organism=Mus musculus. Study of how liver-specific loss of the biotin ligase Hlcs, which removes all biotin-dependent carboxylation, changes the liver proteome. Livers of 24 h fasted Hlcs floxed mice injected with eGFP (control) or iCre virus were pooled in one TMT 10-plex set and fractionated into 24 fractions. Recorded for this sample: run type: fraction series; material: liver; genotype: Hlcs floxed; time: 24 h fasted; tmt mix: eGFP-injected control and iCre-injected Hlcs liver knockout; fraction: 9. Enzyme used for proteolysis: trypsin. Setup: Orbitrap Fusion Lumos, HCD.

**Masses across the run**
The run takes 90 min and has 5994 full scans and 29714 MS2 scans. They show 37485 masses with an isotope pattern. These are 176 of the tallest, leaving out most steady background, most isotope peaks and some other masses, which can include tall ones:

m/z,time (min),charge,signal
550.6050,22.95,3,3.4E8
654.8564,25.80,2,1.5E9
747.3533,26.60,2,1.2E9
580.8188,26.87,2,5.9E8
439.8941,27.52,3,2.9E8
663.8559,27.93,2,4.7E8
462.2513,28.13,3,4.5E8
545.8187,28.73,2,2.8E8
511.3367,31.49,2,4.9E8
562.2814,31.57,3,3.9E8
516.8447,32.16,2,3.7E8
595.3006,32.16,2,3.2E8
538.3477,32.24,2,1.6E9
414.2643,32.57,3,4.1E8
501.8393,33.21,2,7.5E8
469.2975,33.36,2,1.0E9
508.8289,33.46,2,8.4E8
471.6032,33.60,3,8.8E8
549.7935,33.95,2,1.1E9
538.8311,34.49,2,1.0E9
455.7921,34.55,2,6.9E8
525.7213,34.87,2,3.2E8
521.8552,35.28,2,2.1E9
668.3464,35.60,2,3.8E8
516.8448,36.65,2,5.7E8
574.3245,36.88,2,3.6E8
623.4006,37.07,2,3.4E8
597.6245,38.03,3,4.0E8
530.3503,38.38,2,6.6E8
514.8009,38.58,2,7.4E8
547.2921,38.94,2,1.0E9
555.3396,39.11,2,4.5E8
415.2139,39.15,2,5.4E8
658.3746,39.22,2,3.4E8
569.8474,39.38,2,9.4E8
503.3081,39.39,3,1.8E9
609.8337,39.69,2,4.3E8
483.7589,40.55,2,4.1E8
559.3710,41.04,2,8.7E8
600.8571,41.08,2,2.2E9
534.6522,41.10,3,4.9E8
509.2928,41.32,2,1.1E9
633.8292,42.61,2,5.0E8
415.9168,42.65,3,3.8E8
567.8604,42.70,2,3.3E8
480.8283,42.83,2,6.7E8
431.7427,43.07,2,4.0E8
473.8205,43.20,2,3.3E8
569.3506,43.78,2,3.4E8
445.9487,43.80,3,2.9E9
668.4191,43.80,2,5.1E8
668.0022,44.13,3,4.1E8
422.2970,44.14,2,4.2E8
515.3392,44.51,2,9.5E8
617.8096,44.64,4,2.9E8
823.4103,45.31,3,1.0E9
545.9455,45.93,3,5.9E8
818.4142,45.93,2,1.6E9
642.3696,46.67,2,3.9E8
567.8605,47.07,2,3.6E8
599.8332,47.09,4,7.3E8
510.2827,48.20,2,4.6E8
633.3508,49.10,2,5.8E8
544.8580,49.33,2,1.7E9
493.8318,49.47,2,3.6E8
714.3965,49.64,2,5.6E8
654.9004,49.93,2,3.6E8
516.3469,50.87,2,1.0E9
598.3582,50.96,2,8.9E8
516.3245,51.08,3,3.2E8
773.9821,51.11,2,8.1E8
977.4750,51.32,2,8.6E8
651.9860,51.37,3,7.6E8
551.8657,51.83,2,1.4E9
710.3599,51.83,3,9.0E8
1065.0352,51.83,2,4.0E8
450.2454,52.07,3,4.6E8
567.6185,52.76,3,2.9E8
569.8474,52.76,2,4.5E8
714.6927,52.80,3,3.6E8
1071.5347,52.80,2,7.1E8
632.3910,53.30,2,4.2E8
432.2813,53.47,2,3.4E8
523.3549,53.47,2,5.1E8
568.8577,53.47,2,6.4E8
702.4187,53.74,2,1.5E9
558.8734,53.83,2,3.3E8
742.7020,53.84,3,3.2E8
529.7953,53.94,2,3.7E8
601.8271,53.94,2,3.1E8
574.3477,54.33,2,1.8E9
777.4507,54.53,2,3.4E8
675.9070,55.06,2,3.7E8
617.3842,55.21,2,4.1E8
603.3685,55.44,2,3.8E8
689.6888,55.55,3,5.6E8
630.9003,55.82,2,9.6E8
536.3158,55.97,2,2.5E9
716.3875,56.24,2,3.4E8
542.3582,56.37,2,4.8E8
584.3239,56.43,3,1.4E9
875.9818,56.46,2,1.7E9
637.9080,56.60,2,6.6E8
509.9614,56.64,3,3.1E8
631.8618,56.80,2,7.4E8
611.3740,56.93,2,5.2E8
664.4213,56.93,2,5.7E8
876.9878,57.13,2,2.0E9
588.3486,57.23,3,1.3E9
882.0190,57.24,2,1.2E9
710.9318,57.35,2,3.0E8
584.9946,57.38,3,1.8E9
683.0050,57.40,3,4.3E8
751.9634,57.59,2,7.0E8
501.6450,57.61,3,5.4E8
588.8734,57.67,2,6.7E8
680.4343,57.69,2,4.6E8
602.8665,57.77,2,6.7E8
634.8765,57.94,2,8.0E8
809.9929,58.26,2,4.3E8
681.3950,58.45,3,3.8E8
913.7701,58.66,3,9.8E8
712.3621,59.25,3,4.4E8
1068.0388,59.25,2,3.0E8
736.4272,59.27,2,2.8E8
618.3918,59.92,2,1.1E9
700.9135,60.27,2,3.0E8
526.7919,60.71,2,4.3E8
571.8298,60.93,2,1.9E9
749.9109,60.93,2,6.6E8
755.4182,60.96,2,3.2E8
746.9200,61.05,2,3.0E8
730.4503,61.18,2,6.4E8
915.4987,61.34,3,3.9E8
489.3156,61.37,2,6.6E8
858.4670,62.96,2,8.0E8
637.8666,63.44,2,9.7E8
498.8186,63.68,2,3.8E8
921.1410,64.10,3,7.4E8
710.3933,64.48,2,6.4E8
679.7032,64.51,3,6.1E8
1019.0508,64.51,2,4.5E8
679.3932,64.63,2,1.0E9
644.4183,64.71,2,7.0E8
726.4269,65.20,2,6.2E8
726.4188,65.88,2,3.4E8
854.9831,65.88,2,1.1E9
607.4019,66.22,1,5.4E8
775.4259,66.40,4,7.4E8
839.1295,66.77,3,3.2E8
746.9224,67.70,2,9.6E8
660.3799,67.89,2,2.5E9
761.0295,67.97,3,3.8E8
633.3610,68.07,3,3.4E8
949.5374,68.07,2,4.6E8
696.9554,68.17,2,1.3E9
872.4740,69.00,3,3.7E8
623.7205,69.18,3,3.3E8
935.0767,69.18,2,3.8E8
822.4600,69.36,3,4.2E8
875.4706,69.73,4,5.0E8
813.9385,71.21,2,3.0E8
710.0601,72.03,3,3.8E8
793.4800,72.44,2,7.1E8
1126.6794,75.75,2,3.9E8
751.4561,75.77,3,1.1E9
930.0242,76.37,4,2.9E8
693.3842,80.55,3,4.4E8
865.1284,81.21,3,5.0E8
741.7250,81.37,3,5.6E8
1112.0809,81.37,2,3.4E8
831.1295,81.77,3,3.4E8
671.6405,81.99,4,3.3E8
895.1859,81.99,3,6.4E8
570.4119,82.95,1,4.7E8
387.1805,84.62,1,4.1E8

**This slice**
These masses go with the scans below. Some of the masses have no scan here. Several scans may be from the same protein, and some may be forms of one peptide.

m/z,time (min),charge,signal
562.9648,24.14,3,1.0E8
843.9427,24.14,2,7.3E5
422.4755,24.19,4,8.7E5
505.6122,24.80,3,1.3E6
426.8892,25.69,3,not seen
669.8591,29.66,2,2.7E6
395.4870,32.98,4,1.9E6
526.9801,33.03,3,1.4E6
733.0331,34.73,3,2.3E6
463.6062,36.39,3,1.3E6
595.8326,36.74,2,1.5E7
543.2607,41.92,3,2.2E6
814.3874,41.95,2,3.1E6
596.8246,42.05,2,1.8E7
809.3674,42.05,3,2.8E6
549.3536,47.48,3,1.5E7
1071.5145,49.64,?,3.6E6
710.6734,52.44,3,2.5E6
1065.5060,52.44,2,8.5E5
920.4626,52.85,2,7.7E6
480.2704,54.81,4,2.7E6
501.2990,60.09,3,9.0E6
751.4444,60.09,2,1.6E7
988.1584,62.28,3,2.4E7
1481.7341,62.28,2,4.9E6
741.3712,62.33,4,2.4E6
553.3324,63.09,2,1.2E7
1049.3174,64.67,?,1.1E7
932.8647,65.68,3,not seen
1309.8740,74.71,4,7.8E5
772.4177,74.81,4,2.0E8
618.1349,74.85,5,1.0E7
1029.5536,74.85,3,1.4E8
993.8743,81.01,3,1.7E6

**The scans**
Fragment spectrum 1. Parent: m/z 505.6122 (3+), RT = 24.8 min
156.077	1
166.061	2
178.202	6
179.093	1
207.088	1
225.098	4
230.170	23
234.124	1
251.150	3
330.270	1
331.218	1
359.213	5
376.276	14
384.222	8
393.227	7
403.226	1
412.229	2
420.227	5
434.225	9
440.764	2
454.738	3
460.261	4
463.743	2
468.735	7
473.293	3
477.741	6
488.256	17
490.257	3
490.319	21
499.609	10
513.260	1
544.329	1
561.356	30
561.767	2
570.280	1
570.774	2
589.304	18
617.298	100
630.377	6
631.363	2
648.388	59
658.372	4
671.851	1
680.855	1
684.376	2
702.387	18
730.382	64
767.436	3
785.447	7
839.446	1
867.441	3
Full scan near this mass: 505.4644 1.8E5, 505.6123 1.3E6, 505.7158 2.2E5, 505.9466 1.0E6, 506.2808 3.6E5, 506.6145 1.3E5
Ion assignments:
207.088: int(HS-H2O)
225.098: int(HS)
230.170: cleaved tag
251.150: int(IH)
331.218: a1+
359.213: b1+
376.276: y1+
384.222: y5-H2O++
393.227: y5++
434.225: b5++
440.764: y6-H2O++
460.261: a2+
468.735: b6-H2O++
473.293: y2-NH3+
477.741: b6++
488.256: b2+
490.319: y2+
499.609: precursor-H2O+++
513.260: b7++
544.329: y3-NH3+
561.356: y3+
561.767: b8-NH3++
570.280: b8++
589.304: a3+
617.298: b3+
630.377: y4-H2O+
631.363: y4-NH3+
648.388: y4+
702.387: a4+
730.382: b4+
767.436: y5-H2O+
785.447: y5+
839.446: a5+
867.441: b5+
Best candidate: (tmt)-EEEIHSANK(tmt) (prob. 0.99)

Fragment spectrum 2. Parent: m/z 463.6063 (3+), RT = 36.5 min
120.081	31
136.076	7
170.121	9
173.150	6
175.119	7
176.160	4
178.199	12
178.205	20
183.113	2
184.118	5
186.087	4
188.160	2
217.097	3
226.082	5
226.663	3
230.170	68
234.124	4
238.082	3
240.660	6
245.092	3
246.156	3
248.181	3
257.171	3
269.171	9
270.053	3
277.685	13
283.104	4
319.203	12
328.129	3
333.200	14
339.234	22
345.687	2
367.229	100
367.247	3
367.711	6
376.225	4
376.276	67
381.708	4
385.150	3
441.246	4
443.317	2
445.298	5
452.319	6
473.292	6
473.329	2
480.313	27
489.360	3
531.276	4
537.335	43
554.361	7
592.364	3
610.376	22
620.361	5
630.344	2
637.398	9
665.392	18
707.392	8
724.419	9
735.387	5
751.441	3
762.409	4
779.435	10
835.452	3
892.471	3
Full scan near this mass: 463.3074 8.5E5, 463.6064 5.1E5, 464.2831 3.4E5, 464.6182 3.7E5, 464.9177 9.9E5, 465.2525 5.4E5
Ion assignments:
120.081: F immonium
184.118: b1++
186.087: int(GQ)
230.170: cleaved tag
240.660: b2++
269.171: b3++
333.200: b4++
339.234: a1+
367.229: b1+
376.276: y1+
381.708: b5-NH3++
445.298: y2-H2O+
452.319: a2+
480.313: b2+
537.335: b3+
592.364: y3-H2O+
610.376: y3+
637.398: a4+
665.392: b4+
707.392: y4-NH3+
724.419: y4+
751.441: a5+
762.409: b5-NH3+
779.435: b5+
835.452: y5-NH3+
892.471: y6-NH3+
Best candidate: (tmt)-HLGQNFSK(tmt) (prob. 0.98)

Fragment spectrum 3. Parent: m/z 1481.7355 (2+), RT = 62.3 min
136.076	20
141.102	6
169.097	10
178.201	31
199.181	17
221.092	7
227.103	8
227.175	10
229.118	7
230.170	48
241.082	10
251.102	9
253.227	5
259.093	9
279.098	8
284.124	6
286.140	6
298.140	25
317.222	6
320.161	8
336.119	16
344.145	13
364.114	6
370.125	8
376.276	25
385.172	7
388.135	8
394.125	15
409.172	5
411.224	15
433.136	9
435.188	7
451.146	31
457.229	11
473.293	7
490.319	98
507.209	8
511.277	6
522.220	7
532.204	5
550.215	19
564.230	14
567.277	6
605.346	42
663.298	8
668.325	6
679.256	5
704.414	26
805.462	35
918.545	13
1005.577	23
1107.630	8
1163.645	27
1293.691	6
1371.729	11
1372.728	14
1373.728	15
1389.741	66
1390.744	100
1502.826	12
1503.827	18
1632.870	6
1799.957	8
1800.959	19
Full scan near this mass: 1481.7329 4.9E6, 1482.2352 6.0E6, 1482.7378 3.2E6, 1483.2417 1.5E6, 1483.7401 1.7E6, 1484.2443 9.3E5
Ion assignments:
136.076: Y immonium
141.102: int(PA-CO)
169.097: int(PA)
199.181: a2+
221.092: int(YG)
227.103: int(EP)
227.175: b2+
229.118: int(ID)
230.170: cleaved tag
241.082: int(EE-H2O)
251.102: int(DY-CO)
259.093: int(EE)
279.098: int(DY)
284.124: int(PEG)
286.140: int(GVE)
298.140: int(EPA)
320.161: int(YGV)
336.119: int(DYG)
344.145: int(IDD)
370.125: int(EEE-H2O)
376.276: y1+
385.172: int(PEGT)
388.135: int(EEE)
394.125: int(DDY)
411.224: int(PAEL)
435.188: int(DYGV)
451.146: int(DDYG)
457.229: b4+
473.293: y2-NH3+
490.319: y2+
507.209: int(IDDY)
605.346: y3+
704.414: y4+
805.462: y5+
918.545: y6+
1005.577: y7+
1163.645: y9+
1371.729: y11-H2O+
1372.728: y11-NH3+
1373.728: y11-NH3+ M+1
1389.741: y11+
1390.744: y11+ M+1
1502.826: y12+
1503.827: y12+ M+1
1799.957: y15+
Best candidate: LIDDYGVEEEPAELPEGTSLTVDNK(tmt) (prob. 0.99)

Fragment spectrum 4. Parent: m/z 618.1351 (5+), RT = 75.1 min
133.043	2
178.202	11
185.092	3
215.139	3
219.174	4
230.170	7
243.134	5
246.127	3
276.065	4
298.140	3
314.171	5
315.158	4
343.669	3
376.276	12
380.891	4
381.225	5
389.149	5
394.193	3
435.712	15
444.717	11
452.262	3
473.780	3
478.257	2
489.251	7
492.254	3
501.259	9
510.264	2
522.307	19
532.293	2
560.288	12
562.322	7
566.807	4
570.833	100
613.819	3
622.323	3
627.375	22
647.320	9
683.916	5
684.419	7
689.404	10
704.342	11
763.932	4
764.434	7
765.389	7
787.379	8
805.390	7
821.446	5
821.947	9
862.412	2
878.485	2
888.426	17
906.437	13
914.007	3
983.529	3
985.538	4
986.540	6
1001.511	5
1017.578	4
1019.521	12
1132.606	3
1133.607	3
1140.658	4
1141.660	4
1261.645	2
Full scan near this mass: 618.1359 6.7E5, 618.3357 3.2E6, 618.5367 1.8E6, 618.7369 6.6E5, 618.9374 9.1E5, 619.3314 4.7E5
Ion assignments:
133.043: C(cam) immonium
215.139: int(TL)
230.170: cleaved tag
243.134: int(LE)
276.065: int(DC(cam))
314.171: int(LEA)
376.276: y1+
380.891: y8+++
381.225: y8+++ M+1
389.149: int(LDC(cam))
452.262: int(PPTR)
473.780: y6++
489.251: b3+
522.307: y7++
532.293: a4+
560.288: b4+
562.322: y8-NH3++
570.833: y8++
627.375: y9++
647.320: b5+
683.916: y10++
684.419: y10++ M+1
689.404: y4+
704.342: b6+
763.932: y11++
764.434: y11++ M+1
787.379: b7-H2O+
805.390: b7+
821.446: y12++
821.947: y12++ M+1
888.426: b8-H2O+
906.437: b8+
1001.511: b9-H2O+
1019.521: b9+
1132.606: b10+
1133.607: b10+ M+1
1140.658: y8+
1141.660: y8+ M+1
1261.645: b11+
Best candidate: (tmt)-DGSASGTTLLEALDC(cam)ILPPTRPTDK(tmt) (prob. 0.99)

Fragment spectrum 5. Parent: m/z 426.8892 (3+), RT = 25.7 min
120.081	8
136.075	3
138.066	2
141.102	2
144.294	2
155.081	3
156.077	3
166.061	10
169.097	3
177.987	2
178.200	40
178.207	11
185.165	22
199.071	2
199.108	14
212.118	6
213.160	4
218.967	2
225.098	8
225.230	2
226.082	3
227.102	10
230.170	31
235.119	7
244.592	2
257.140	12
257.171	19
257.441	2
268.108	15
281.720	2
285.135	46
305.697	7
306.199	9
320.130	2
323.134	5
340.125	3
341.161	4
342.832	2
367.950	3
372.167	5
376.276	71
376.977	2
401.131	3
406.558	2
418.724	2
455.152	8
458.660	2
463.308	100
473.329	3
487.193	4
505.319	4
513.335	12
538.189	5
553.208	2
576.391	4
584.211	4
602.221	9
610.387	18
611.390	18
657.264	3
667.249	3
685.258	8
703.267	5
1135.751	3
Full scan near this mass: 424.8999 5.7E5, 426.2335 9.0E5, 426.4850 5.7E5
Ion assignments:
120.081: F immonium
225.098: int(HS)
230.170: cleaved tag
257.140: a2+
285.135: b2+
340.125: int(HSD)
372.167: b3+
376.276: y1+
455.152: int(HSDD)
463.308: y2+
487.193: b4+
576.391: y3+
584.211: b5-H2O+
602.221: b5+
685.258: b6-H2O+
703.267: b6+
Best candidate: FHSDDTISK(tmt) (prob. 0.99)

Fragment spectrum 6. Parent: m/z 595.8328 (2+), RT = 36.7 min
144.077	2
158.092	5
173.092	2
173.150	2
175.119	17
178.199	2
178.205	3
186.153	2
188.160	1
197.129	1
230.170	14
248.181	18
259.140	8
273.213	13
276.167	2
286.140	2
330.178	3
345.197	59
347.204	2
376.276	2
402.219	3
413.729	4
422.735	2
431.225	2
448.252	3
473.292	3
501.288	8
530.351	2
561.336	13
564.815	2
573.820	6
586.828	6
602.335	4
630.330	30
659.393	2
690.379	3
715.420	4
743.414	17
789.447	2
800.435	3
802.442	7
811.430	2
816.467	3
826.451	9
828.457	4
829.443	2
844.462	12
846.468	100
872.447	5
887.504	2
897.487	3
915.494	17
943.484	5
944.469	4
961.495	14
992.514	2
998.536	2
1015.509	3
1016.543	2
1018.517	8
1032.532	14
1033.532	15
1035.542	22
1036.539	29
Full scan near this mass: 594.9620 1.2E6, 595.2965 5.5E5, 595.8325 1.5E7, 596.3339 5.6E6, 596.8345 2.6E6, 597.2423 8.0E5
Ion assignments:
158.092: y1-NH3+
173.092: int(TA)
175.119: y1+
230.170: cleaved tag
259.140: y2-NH3+
276.167: y2+
286.140: int(GVE)
330.178: y3-NH3+
345.197: b1+
347.204: y3+
402.219: b2+
431.225: y4-NH3+
448.252: y4+
473.292: a3+
501.288: b3+
561.336: y5+
586.828: precursor-H2O++
602.335: a4+
630.330: b4+
690.379: y6+
715.420: a5+
743.414: b5+
789.447: y7+
816.467: a6+
826.451: b6-H2O+
828.457: y8-H2O+
829.443: y8-NH3+
844.462: b6+
846.468: y8+
887.504: a7+
897.487: b7-H2O+
915.494: b7+
998.536: b8-H2O+
1016.543: b8+
Best candidate: (tmt)-N(deam)GVELTATR (prob. 0.99)

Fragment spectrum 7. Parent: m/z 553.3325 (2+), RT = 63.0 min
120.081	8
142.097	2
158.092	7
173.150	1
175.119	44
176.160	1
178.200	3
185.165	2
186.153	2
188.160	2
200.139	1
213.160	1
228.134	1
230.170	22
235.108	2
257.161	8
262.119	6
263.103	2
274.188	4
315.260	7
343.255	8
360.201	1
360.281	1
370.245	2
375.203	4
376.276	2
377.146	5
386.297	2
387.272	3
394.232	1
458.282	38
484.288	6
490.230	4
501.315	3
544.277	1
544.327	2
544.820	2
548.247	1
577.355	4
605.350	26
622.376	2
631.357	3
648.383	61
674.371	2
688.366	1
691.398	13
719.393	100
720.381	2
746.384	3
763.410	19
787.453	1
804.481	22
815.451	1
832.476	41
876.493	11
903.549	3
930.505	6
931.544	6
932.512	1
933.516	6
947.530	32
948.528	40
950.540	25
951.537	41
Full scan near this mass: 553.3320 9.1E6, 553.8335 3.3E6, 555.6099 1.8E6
Ion assignments:
120.081: F immonium
158.092: y1-NH3+
175.119: y1+
185.165: int(LV-CO)
200.139: int(NL-CO)
213.160: int(LV)
228.134: int(NL)
230.170: cleaved tag
235.108: int(DF-CO)
257.161: y2-NH3+
262.119: int(FN)
263.103: int(DF)
274.188: y2+
315.260: a1+
343.255: b1+
370.245: y3-NH3+
375.203: int(FNL)
377.146: int(DFN)
387.272: y3+
458.282: b2+
484.288: y4-NH3+
490.230: int(DFNL)
501.315: y4+
544.327: precursor-H2O++
544.820: precursor-NH3++
577.355: a3+
605.350: b3+
631.357: y5-NH3+
648.383: y5+
691.398: a4+
719.393: b4+
746.384: y6-NH3+
763.410: y6+
804.481: a5+
815.451: b5-NH3+
832.476: b5+
903.549: a6+
931.544: b6+
Best candidate: (tmt)-LDFNLVR (prob. 0.99)

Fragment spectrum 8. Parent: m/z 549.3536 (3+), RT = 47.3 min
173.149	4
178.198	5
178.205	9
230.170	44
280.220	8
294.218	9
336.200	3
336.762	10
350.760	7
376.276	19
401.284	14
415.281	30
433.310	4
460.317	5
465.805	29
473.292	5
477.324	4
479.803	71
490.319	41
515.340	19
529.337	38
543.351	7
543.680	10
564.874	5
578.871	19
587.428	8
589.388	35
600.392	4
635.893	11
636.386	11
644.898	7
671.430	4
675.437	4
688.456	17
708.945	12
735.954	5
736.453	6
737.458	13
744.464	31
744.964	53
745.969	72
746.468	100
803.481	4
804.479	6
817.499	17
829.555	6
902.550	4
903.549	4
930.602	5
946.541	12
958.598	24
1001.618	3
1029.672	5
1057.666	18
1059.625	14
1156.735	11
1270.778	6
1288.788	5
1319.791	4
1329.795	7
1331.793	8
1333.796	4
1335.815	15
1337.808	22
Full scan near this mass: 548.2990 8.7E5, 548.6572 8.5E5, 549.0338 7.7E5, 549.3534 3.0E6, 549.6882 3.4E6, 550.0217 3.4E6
Ion assignments:
230.170: cleaved tag
294.218: b1++
350.760: b2++
376.276: y1+
415.281: b3++
473.292: y2-NH3+
479.803: b4++
490.319: y2+
529.337: b5++
543.351: precursor-H2O+++
543.680: precursor-NH3+++
578.871: b6++
587.428: b1+
589.388: y3+
635.893: b7++
671.430: y4-NH3+
688.456: y4+
817.499: y5+
829.555: b3+
930.602: a4+
946.541: y6+
958.598: b4+
1029.672: a5+
1057.666: b5+
1059.625: y7+
1156.735: b6+
1270.778: b7+
Best candidate: (tmt)-K(tmt)LEEVVNK(tmt) (prob. 0.99)

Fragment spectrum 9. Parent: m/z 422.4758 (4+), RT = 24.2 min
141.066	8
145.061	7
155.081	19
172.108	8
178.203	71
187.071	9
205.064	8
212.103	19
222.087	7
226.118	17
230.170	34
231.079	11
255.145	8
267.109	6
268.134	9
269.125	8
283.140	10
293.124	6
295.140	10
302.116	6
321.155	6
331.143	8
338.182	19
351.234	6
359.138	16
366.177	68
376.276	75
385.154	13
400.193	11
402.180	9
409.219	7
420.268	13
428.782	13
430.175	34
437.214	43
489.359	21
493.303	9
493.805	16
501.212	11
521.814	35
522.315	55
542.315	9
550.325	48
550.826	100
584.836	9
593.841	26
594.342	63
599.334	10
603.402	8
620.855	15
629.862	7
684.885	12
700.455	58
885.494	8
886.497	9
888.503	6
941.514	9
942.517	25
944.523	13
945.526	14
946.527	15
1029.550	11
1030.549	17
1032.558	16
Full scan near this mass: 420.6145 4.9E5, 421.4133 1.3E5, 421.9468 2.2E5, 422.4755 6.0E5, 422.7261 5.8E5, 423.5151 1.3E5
Ion assignments:
141.066: b2-CH4SO+
205.064: b2+
212.103: int(GPG)
226.118: int(PGA)
230.170: cleaved tag
283.140: int(GPGA)
295.140: b4-CH4SO+
302.116: b3+
331.143: a4+
359.138: b4+
366.177: b5-CH4SO+
376.276: y1+
400.193: int(GGER)
402.180: a5+
420.268: y5-NH3++
428.782: y5++
430.175: b5+
437.214: b6-CH4SO+
489.359: y2+
493.303: y6++
501.212: b6+
521.814: y7++
550.325: y8++
584.836: y9-H2O++
593.841: y9++
603.402: y3+
700.455: y4+
Best candidate: M(ox)GPGAASGGERPNLK(tmt) (prob. 0.95); or MGP(ox)GAASGGERPNLK(tmt) (prob. 0.05)

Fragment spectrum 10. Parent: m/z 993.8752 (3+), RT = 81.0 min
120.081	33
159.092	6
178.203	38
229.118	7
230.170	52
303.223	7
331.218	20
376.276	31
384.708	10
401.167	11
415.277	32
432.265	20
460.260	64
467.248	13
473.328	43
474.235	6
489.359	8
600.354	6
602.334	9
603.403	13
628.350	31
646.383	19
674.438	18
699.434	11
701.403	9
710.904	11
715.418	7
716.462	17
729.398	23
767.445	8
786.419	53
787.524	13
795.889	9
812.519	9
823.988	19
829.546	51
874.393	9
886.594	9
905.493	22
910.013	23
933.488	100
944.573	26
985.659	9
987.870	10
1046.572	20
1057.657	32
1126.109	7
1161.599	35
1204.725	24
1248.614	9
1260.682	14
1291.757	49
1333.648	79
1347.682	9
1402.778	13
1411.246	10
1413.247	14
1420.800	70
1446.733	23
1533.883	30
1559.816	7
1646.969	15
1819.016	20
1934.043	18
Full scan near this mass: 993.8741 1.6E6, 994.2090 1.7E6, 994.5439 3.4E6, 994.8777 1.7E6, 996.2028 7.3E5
Ion assignments:
120.081: F immonium
229.118: int(ID)
230.170: cleaved tag
303.223: a1+
331.218: b1+
376.276: y1+
401.167: int(IDGD)
415.277: y5++
432.265: a2+
460.260: b2+
473.328: y2+
474.235: int(PATGF)
600.354: a4+
628.350: b4+
646.383: y9++
699.434: y4-NH3+
701.403: a5+
710.904: y10++
716.462: y4+
729.398: b5+
767.445: y11++
786.419: b6+
812.519: y5-NH3+
823.988: y12++
829.546: y5+
905.493: a7+
910.013: y14++
933.488: b7+
944.573: y6+
987.870: precursor-H2O+++
1046.572: b8+
1057.657: y7+
1126.109: y18++
1161.599: b9+
1204.725: y8+
1260.682: y21++
1291.757: y9+
1333.648: b11+
1402.778: y10-H2O+
1420.800: y10+
1446.733: b12+
1533.883: y11+
1559.816: b13+
1646.969: y12+
1819.016: y14+
1934.043: y15+
Best candidate: (tmt)-TEPATGFIDGDLIESFLDISRPK(tmt) (prob. 0.99)

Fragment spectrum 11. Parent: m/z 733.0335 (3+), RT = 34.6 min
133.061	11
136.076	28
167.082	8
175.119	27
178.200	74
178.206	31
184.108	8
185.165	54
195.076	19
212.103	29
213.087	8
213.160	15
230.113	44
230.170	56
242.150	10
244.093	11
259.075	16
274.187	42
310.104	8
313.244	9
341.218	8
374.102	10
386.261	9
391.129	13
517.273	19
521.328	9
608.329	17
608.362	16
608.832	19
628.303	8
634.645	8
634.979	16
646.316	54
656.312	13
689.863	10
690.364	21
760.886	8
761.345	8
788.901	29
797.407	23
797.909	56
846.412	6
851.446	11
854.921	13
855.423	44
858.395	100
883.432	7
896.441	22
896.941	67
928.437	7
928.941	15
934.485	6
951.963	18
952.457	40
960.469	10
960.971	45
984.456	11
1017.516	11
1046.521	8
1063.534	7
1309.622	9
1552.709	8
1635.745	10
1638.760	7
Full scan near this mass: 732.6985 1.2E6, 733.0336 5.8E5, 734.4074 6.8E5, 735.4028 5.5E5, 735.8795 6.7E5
Ion assignments:
136.076: Y immonium
175.119: y1+
230.170: cleaved tag
274.187: y2+
517.273: y4+
608.329: y8++
608.362: int(SYK(tmt))
608.832: y8++ M+1
628.303: y5-H2O+
646.316: y5+
689.863: y9++
761.345: y6+
788.901: y11-NH3++
797.407: y11++
846.412: y12-NH3++
854.921: y12++
858.395: y7+
Best candidate: (tmt)-QMDQSYK(tmt)PDENEVR (prob. 0.99)

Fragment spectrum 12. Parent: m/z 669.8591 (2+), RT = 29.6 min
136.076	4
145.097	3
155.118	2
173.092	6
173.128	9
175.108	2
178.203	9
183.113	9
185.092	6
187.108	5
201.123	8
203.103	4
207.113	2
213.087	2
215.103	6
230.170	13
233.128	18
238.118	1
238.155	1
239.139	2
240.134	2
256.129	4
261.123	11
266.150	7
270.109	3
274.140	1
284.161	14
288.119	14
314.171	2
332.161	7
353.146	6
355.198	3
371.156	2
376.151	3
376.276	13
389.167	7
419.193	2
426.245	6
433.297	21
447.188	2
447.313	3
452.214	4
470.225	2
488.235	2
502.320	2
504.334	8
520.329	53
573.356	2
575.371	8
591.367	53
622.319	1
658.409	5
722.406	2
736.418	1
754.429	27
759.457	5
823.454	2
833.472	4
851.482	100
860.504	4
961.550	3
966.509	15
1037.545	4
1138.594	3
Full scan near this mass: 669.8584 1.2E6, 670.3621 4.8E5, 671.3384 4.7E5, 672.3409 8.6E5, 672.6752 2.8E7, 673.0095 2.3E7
Ion assignments:
136.076: Y immonium
145.097: int(TA-CO)
173.092: int(TA)
173.128: a2+
175.108: int(TT-CO)
183.113: b2-H2O+
185.092: int(DP-CO)
201.123: b2+
203.103: int(TT)
213.087: int(DP)
230.170: cleaved tag
233.128: int(PY-CO)
256.129: int(TTA-H2O)
261.123: int(PY)
270.109: int(TAD-H2O)
274.140: int(TTA)
284.161: b3-H2O+
288.119: int(TAD)
332.161: int(PYA)
355.198: b4-H2O+
376.151: int(DPY)
376.276: y1+
389.167: int(TTAD)
419.193: int(PYAS)
426.245: y6++
433.297: y2+
447.188: int(ADPY)
470.225: b5-H2O+
488.235: b5+
502.320: y3-H2O+
520.329: y3+
573.356: y4-H2O+
591.367: y4+
736.418: y5-H2O+
754.429: y5+
833.472: y6-H2O+
851.482: y6+
966.509: y7+
1037.545: y8+
1138.594: y9+
Best candidate: VTTADPYASGK(tmt) (prob. 0.99)

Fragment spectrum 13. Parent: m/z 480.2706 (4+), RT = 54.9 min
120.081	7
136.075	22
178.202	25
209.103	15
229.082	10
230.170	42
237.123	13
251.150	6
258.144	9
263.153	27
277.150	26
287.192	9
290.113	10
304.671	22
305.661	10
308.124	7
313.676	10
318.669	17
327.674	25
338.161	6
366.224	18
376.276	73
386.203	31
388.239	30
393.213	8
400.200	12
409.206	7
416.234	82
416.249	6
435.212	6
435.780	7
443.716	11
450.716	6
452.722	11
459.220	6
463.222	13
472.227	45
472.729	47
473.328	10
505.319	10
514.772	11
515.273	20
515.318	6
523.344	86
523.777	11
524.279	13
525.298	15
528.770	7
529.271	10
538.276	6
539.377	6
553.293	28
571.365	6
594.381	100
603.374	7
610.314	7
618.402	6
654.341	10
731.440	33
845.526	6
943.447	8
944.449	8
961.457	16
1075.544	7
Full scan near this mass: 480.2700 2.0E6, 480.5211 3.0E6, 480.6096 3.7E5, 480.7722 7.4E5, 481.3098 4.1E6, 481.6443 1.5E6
Ion assignments:
120.081: F immonium
136.075: Y immonium
209.103: int(HA)
230.170: cleaved tag
251.150: int(IH)
258.144: int(SGI)
277.150: b3++
287.192: b1+
290.113: int(YSG-H2O)
308.124: int(YSG)
318.669: b4-H2O++
327.674: b4++
366.224: y4++
376.276: y1+
388.239: a2+
400.200: b5-H2O++
409.206: b5++
416.234: b2+
443.716: b6-H2O++
452.722: b6++
472.227: b7-H2O++
472.729: b7-H2O++ M+1
523.344: y2+
525.298: a3+
528.770: b8-H2O++
553.293: b3+
594.381: y3+
654.341: b4+
731.440: y4+
943.447: b7-H2O+
944.449: b7-H2O+ M+1
961.457: b7+
Best candidate: (tmt)-GEHTYSGIIHAFK(tmt) (prob. 0.99)

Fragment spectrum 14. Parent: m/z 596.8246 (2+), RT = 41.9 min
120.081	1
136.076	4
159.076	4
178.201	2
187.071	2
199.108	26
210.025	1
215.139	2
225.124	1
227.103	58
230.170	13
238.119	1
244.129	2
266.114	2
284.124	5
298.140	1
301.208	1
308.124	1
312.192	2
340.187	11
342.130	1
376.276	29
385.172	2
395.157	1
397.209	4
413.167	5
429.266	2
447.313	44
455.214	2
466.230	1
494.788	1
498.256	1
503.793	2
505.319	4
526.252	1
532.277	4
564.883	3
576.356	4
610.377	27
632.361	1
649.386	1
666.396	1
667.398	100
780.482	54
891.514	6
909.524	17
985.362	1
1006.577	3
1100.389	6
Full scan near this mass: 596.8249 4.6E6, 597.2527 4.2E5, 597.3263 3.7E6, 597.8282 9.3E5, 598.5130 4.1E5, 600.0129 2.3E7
Ion assignments:
136.076: Y immonium
159.076: a2+
187.071: b2+
199.108: int(PE-CO)
227.103: int(PE)
230.170: cleaved tag
266.114: b3-H2O+
284.124: b3+
298.140: int(APE)
340.187: int(PEL)
376.276: y1+
385.172: a4+
395.157: b4-H2O+
397.209: int(PELG)
413.167: b4+
447.313: y2+
494.788: y7-H2O++
498.256: a5+
503.793: y7++
526.252: b5+
610.377: y3+
649.386: y4-H2O+
667.398: y4+
780.482: y5+
891.514: y6-H2O+
909.524: y6+
1006.577: y7+
Best candidate: DAPELGYAK(tmt) (prob. 0.99)

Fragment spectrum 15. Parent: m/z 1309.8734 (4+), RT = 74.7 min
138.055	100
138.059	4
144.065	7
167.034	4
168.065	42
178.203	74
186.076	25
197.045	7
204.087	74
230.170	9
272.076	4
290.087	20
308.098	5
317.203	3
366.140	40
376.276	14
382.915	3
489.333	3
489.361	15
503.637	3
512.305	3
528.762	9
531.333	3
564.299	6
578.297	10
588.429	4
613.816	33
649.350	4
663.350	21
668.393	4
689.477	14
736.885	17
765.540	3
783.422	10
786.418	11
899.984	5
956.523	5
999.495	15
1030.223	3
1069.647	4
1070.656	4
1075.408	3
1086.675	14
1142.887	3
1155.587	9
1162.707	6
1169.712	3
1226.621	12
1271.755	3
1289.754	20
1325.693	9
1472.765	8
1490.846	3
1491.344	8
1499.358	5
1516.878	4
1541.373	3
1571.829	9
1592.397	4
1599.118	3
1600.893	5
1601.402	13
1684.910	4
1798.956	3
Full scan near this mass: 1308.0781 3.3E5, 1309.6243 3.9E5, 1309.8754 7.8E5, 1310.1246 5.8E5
Ion assignments:
138.055: ox HexNAc fragment
144.065: ox HexNAc fragment
168.065: ox HexNAc-2H2O
186.076: ox HexNAc-H2O
204.087: ox HexNAc
230.170: cleaved tag
290.087: ox NeuGc-H2O
308.098: ox NeuGc
317.203: b1+
366.140: ox HexHexNAc
376.276: y1+
489.361: y2+
528.762: b8++
531.333: b3+
578.297: b9++
588.429: y3+
613.816: b10++
663.350: b11++
668.393: b4+
689.477: y4+
736.885: b12++
783.422: b5+
786.418: b13++
899.984: b15++
956.523: b16++
999.495: b7+
1069.647: y8-NH3+
1070.656: y8-NH3+ M+1
1086.675: y8+
1155.587: b9+
1226.621: b10+
1325.693: b11+
1472.765: b12+
1499.358: Y0++
1571.829: b13+
1600.893: Y1++
1601.402: Y1++ M+1
1684.910: b14+
1798.956: b15+
Best candidate: (tmt)-SITHDTDGVAVFVLNLPSN(HexNAc4Hex5NeuGc2)VTVLK(tmt) selected as M+2 (prob. 0.90)

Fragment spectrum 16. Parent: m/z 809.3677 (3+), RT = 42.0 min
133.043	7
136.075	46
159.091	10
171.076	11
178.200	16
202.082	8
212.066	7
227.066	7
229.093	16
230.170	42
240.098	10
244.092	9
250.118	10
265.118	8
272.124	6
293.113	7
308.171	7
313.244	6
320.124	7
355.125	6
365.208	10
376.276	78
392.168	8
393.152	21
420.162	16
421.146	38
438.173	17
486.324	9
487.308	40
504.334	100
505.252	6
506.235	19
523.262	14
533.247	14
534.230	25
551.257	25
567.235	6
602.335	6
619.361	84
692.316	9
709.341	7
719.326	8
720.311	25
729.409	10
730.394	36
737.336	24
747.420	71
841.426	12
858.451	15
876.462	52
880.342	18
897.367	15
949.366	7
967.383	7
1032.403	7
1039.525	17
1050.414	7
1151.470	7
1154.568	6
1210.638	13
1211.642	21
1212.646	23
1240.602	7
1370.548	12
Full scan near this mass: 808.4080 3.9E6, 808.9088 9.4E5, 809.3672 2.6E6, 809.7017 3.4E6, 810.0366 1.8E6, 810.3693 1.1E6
Ion assignments:
133.043: C(cam) immonium
136.075: Y immonium
159.091: W immonium
202.082: int(SN)
227.066: b2-NH3+
230.170: cleaved tag
244.092: b2+
265.118: int(YE-CO)
293.113: int(YE)
308.171: int(GHL)
365.208: y4-H2O++
376.276: y1+
420.162: b4-H2O+
421.146: b4-NH3+
438.173: b4+
486.324: y2-H2O+
487.308: y2-NH3+
504.334: y2+
523.262: a5+
533.247: b5-H2O+
534.230: b5-NH3+
551.257: b5+
602.335: y3-NH3+
619.361: y3+
709.341: a6+
719.326: b6-H2O+
720.311: b6-NH3+
729.409: y4-H2O+
730.394: y4-NH3+
737.336: b6+
747.420: y4+
858.451: y5-H2O+
876.462: y5+
880.342: b7-NH3+
897.367: b7+
1039.525: y6+
1240.602: y8+
1370.548: b12-NH3+
Best candidate: QDGHLWC(cam)STTSNYEQDQK(tmt) (prob. 0.99)

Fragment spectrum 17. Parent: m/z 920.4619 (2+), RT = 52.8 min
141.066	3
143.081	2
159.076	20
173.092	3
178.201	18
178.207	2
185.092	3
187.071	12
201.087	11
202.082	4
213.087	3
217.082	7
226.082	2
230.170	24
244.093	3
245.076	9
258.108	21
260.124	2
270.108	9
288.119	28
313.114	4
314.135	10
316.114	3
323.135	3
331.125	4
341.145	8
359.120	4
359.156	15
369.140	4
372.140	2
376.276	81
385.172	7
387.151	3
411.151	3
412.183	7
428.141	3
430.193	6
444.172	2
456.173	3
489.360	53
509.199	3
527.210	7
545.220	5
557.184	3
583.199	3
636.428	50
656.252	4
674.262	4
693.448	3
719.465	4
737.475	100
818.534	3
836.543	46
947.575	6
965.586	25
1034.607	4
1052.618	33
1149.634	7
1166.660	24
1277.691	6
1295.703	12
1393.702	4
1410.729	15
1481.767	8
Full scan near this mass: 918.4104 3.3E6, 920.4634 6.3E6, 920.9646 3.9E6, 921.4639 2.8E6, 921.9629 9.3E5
Ion assignments:
141.066: b2-H2O+
143.081: int(AA)
159.076: b2+
173.092: int(EA-CO)
187.071: int(GE)
201.087: int(EA)
202.082: int(NS)
217.082: int(SE)
226.082: int(EN-H2O)
230.170: cleaved tag
244.093: int(EN)
245.076: int(DE)
258.108: int(GEA)
260.124: a3+
270.108: b3-H2O+
288.119: b3+
313.114: int(ENS-H2O)
316.114: int(ADE)
331.125: int(ENS)
341.145: b4-H2O+
359.120: int(DEN)
359.156: b4+
376.276: y1+
387.151: int(EAAD)
412.183: b5-H2O+
430.193: b5+
489.360: y2+
527.210: b6-H2O+
545.220: b6+
636.428: y3+
656.252: b7-H2O+
674.262: b7+
719.465: y4-H2O+
737.475: y4+
818.534: y5-H2O+
836.543: y5+
947.575: y6-H2O+
965.586: y6+
1034.607: y7-H2O+
1052.618: y7+
1149.634: y8-NH3+
1166.660: y8+
1277.691: y9-H2O+
1295.703: y9+
1393.702: y10-NH3+
1410.729: y10+
1481.767: y11+
Best candidate: TGEAADENSEVTFIK(tmt) (prob. 0.99)

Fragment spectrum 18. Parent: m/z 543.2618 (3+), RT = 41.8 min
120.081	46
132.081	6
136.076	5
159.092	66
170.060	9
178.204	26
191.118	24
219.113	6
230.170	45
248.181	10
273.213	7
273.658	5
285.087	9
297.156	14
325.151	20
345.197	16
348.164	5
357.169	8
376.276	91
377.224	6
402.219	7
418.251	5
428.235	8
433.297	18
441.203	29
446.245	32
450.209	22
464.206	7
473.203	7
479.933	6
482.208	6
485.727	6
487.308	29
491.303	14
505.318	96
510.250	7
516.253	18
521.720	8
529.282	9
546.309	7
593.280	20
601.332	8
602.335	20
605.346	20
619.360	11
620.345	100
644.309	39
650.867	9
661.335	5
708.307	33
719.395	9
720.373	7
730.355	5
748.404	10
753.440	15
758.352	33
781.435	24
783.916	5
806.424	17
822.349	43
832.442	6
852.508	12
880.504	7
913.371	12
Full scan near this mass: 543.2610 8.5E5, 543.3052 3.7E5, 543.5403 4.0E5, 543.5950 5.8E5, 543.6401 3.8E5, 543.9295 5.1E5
Ion assignments:
159.092: W immonium
230.170: cleaved tag
345.197: b1+
376.276: y1+
418.251: a2+
428.235: b2-H2O+
446.245: b2+
487.308: y2-H2O+
505.318: y2+
529.282: b3-CH4SO+
593.280: b3+
602.335: y3-H2O+
620.345: y3+
644.309: b4-CH4SO+
708.307: b4+
758.352: b5-CH4SO+
806.424: y4+
822.349: b5+
Best candidate: (tmt)-DTM(ox)DNWDEK(tmt) (prob. 0.99)

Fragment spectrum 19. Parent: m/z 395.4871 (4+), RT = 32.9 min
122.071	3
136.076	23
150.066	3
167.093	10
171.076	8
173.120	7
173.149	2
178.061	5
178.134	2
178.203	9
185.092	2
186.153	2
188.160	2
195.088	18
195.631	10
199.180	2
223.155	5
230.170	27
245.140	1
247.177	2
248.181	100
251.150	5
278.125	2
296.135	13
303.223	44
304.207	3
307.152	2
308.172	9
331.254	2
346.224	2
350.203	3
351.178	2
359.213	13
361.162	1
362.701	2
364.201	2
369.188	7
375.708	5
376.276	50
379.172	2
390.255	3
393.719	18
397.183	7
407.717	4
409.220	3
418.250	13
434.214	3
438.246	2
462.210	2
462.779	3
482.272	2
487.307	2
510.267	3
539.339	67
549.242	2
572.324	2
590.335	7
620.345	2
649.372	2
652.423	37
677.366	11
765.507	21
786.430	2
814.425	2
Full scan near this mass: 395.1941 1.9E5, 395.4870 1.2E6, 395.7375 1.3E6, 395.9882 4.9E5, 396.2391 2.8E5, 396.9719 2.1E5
Ion assignments:
136.076: Y immonium
230.170: cleaved tag
278.125: int(TGH-H2O)
296.135: int(TGH)
308.172: int(GHL)
376.276: y1+
390.255: a2+
397.183: int(TTGH)
407.717: b6++
409.220: int(TGHL)
418.250: b2+
539.339: y2+
620.345: b4+
649.372: a5+
652.423: y3+
677.366: b5+
765.507: y4+
786.430: a6+
814.425: b6+
Best candidate: (tmt)-STTTGHLIYK(tmt) (prob. 0.99)

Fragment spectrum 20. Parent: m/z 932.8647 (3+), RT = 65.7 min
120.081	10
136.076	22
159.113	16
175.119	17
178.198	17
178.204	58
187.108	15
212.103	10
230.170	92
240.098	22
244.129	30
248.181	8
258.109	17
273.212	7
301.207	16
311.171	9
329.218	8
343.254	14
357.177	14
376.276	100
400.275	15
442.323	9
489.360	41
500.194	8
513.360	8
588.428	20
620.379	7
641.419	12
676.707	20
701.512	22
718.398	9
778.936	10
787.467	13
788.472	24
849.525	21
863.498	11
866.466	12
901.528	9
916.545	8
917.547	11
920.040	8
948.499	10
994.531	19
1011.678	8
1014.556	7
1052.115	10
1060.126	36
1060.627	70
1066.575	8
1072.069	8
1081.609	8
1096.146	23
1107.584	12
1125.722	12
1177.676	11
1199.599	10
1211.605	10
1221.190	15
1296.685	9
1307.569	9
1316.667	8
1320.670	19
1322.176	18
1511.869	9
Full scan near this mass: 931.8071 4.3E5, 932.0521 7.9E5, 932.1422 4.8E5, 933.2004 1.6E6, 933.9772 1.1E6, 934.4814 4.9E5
Ion assignments:
136.076: Y immonium
159.113: a2+
187.108: b2+
230.170: cleaved tag
244.129: b3+
311.171: int(PNV)
376.276: y1+
489.360: y2+
588.428: y3+
701.512: y4+
1011.678: y7+
1060.126: y18++
1060.627: y18++ M+1
1125.722: y8+
1511.869: y12+
Best candidate: SVGLSYAPALLGRPSSDNPNVLVLK(tmt) (prob. 0.90)

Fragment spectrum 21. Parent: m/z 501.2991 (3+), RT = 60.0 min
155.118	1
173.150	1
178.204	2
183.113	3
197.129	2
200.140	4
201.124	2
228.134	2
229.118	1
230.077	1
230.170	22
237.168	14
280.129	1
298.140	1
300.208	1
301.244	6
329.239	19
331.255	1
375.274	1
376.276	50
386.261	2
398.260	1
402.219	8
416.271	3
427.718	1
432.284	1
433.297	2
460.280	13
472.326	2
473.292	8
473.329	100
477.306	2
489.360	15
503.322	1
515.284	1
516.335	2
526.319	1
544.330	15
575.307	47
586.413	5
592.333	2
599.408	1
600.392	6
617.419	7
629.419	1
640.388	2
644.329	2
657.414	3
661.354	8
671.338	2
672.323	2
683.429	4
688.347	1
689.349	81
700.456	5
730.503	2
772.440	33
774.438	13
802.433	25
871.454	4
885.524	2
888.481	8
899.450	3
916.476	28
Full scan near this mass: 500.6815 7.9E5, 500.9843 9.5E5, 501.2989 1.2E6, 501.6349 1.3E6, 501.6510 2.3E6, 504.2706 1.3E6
Ion assignments:
200.140: int(NL-CO)
228.134: int(NL)
230.077: int(DN)
230.170: cleaved tag
237.168: y2++
301.244: a1+
329.239: b1+
376.276: y1+
432.284: a2+
460.280: b2+
473.329: y2+
575.307: b3+
586.413: y3+
661.354: a4+
671.338: b4-H2O+
672.323: b4-NH3+
683.429: y4-NH3+
689.349: b4+
700.456: y4+
774.438: a5+
802.433: b5+
888.481: a6+
899.450: b6-NH3+
916.476: b6+
Best candidate: (tmt)-VMDNLNLPK(tmt) (prob. 0.90)

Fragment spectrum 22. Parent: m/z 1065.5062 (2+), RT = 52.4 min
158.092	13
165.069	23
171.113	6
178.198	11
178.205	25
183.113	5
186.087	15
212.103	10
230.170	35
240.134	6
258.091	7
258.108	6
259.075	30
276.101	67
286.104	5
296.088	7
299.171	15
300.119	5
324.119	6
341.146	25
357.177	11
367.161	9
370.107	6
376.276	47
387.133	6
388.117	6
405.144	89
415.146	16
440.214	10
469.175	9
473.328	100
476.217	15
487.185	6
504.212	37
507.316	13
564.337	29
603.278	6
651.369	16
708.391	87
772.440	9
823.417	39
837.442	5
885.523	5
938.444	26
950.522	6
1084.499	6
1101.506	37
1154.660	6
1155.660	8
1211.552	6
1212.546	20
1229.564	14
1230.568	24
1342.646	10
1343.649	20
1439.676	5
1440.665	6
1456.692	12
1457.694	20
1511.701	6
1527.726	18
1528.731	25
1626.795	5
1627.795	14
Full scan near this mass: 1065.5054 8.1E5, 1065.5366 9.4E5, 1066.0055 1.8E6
Ion assignments:
158.092: int(AN-CO)
171.113: int(VA)
186.087: int(AN)
212.103: b2-CH4SO+
230.170: cleaved tag
258.091: b2-H2O+
258.108: int(QE)
259.075: b2-NH3+
276.101: b2+
299.171: int(ANL)
341.146: b3-CH4SO+
357.177: int(QEV)
376.276: y1+
387.133: b3-H2O+
388.117: b3-NH3+
405.144: b3+
440.214: b4-CH4SO+
476.217: a4+
487.185: b4-NH3+
504.212: b4+
507.316: y2+
564.337: y3+
603.278: b5+
651.369: y4+
708.391: y5+
823.417: y6+
837.442: b8-CH4SO+
938.444: y7+
1101.506: y8+
1211.552: y9-H2O+
1212.546: y9-NH3+
1229.564: y9+
1342.646: y10+
1439.676: y11-NH3+
1456.692: y11+
1457.694: y11+ M+1
1527.726: y12+
1528.731: y12+ M+1
1626.795: y13+
Best candidate: M(ox)QEVVANLQYDDGSGMK(tmt) (prob. 0.99)

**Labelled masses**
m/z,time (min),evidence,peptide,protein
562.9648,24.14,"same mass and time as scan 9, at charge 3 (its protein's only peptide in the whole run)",M(ox)GPGAASGGERPNLK(tmt) (site uncertain),Rab1b (rests on one peptide)
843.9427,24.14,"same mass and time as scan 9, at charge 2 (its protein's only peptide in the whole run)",M(ox)GPGAASGGERPNLK(tmt) (site uncertain),Rab1b (rests on one peptide)
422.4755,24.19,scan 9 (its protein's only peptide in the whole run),M(ox)GPGAASGGERPNLK(tmt) (site uncertain),Rab1b (rests on one peptide)
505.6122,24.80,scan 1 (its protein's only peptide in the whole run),(tmt)-EEEIHSANK(tmt),Arhgef10l (rests on one peptide)
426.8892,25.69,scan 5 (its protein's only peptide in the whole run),FHSDDTISK(tmt),Bmp1 (rests on one peptide)
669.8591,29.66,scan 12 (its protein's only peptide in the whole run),VTTADPYASGK(tmt),Mrpl19 (rests on one peptide)
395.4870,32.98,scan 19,(tmt)-STTTGHLIYK(tmt),Eef1a1 (or a close relative)
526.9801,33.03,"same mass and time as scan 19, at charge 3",(tmt)-STTTGHLIYK(tmt),Eef1a1 (or a close relative)
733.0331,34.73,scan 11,(tmt)-QMDQSYK(tmt)PDENEVR,Atic
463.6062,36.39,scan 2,(tmt)-HLGQNFSK(tmt),Eprs1
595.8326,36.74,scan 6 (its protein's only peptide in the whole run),(tmt)-N(deam)GVELTATR,Nptn (rests on one peptide)
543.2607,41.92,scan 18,(tmt)-DTM(ox)DNWDEK(tmt),Zc3h15
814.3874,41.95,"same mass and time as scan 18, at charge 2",(tmt)-DTM(ox)DNWDEK(tmt),Zc3h15
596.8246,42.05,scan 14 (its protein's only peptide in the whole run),DAPELGYAK(tmt),Nploc4 (rests on one peptide)
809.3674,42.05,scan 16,QDGHLWC(cam)STTSNYEQDQK(tmt),Fn1
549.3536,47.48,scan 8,(tmt)-K(tmt)LEEVVNK(tmt),Zc3h15
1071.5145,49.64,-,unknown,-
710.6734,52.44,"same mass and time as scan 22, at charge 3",M(ox)QEVVANLQYDDGSGMK(tmt),Ddb1
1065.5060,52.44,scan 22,M(ox)QEVVANLQYDDGSGMK(tmt),Ddb1
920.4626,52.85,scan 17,TGEAADENSEVTFIK(tmt),C5
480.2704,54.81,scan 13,(tmt)-GEHTYSGIIHAFK(tmt),Slc25a16
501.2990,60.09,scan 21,(tmt)-VMDNLNLPK(tmt),Ethe1
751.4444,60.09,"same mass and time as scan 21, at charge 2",(tmt)-VMDNLNLPK(tmt),Ethe1
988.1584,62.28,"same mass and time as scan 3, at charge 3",LIDDYGVEEEPAELPEGTSLTVDNK(tmt),Pura
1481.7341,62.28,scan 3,LIDDYGVEEEPAELPEGTSLTVDNK(tmt),Pura
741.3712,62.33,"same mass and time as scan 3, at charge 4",LIDDYGVEEEPAELPEGTSLTVDNK(tmt),Pura
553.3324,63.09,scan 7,(tmt)-LDFNLVR,Atic
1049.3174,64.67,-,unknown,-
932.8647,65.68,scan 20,SVGLSYAPALLGRPSSDNPNVLVLK(tmt),Slc25a16
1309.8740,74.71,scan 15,(tmt)-SITHDTDGVAVFVLNLPSN(HexNAc4Hex5NeuGc2)VTVLK(tmt) selected as M+2,C5
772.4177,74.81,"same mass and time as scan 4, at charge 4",(tmt)-DGSASGTTLLEALDC(cam)ILPPTRPTDK(tmt),Eef1a1
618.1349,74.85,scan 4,(tmt)-DGSASGTTLLEALDC(cam)ILPPTRPTDK(tmt),Eef1a1
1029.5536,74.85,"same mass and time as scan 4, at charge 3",(tmt)-DGSASGTTLLEALDC(cam)ILPPTRPTDK(tmt),Eef1a1
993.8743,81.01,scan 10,(tmt)-TEPATGFIDGDLIESFLDISRPK(tmt),Ddb1

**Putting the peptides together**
- Scans 4 and 19: 2 peptides of Elongation factor 1-alpha 1 (Eef1a1, P10126). These scans cover residues 21-30 and 220-244 of its 462 residues. 1 of the peptides could also come from a close relative.
- Scans 7 and 11: 2 peptides of Bifunctional purine biosynthesis protein ATIC (Atic, Q9CWJ9). These scans cover residues 91-97 and 366-379 of its 592 residues.
- Scans 8 and 18: 2 peptides of Zinc finger CCCH domain-containing protein 15 (Zc3h15, Q3TIV5). These scans cover residues 148-164 of its 426 residues.
- Scans 10 and 22: 2 peptides of DNA damage-binding protein 1 (Ddb1, Q3U1J4). These scans cover residues 1082-1121 of its 1140 residues.
- Scans 13 and 20: 2 peptides of Solute carrier family 25 member 16 (Slc25a16, Q8C0K5). These scans cover residues 164-176 and 215-239 of its 332 residues.
- Scans 15 and 17: 2 peptides of Complement C5 (C5, P06684). These scans cover residues 409-432 and 1591-1605 of its 1680 residues.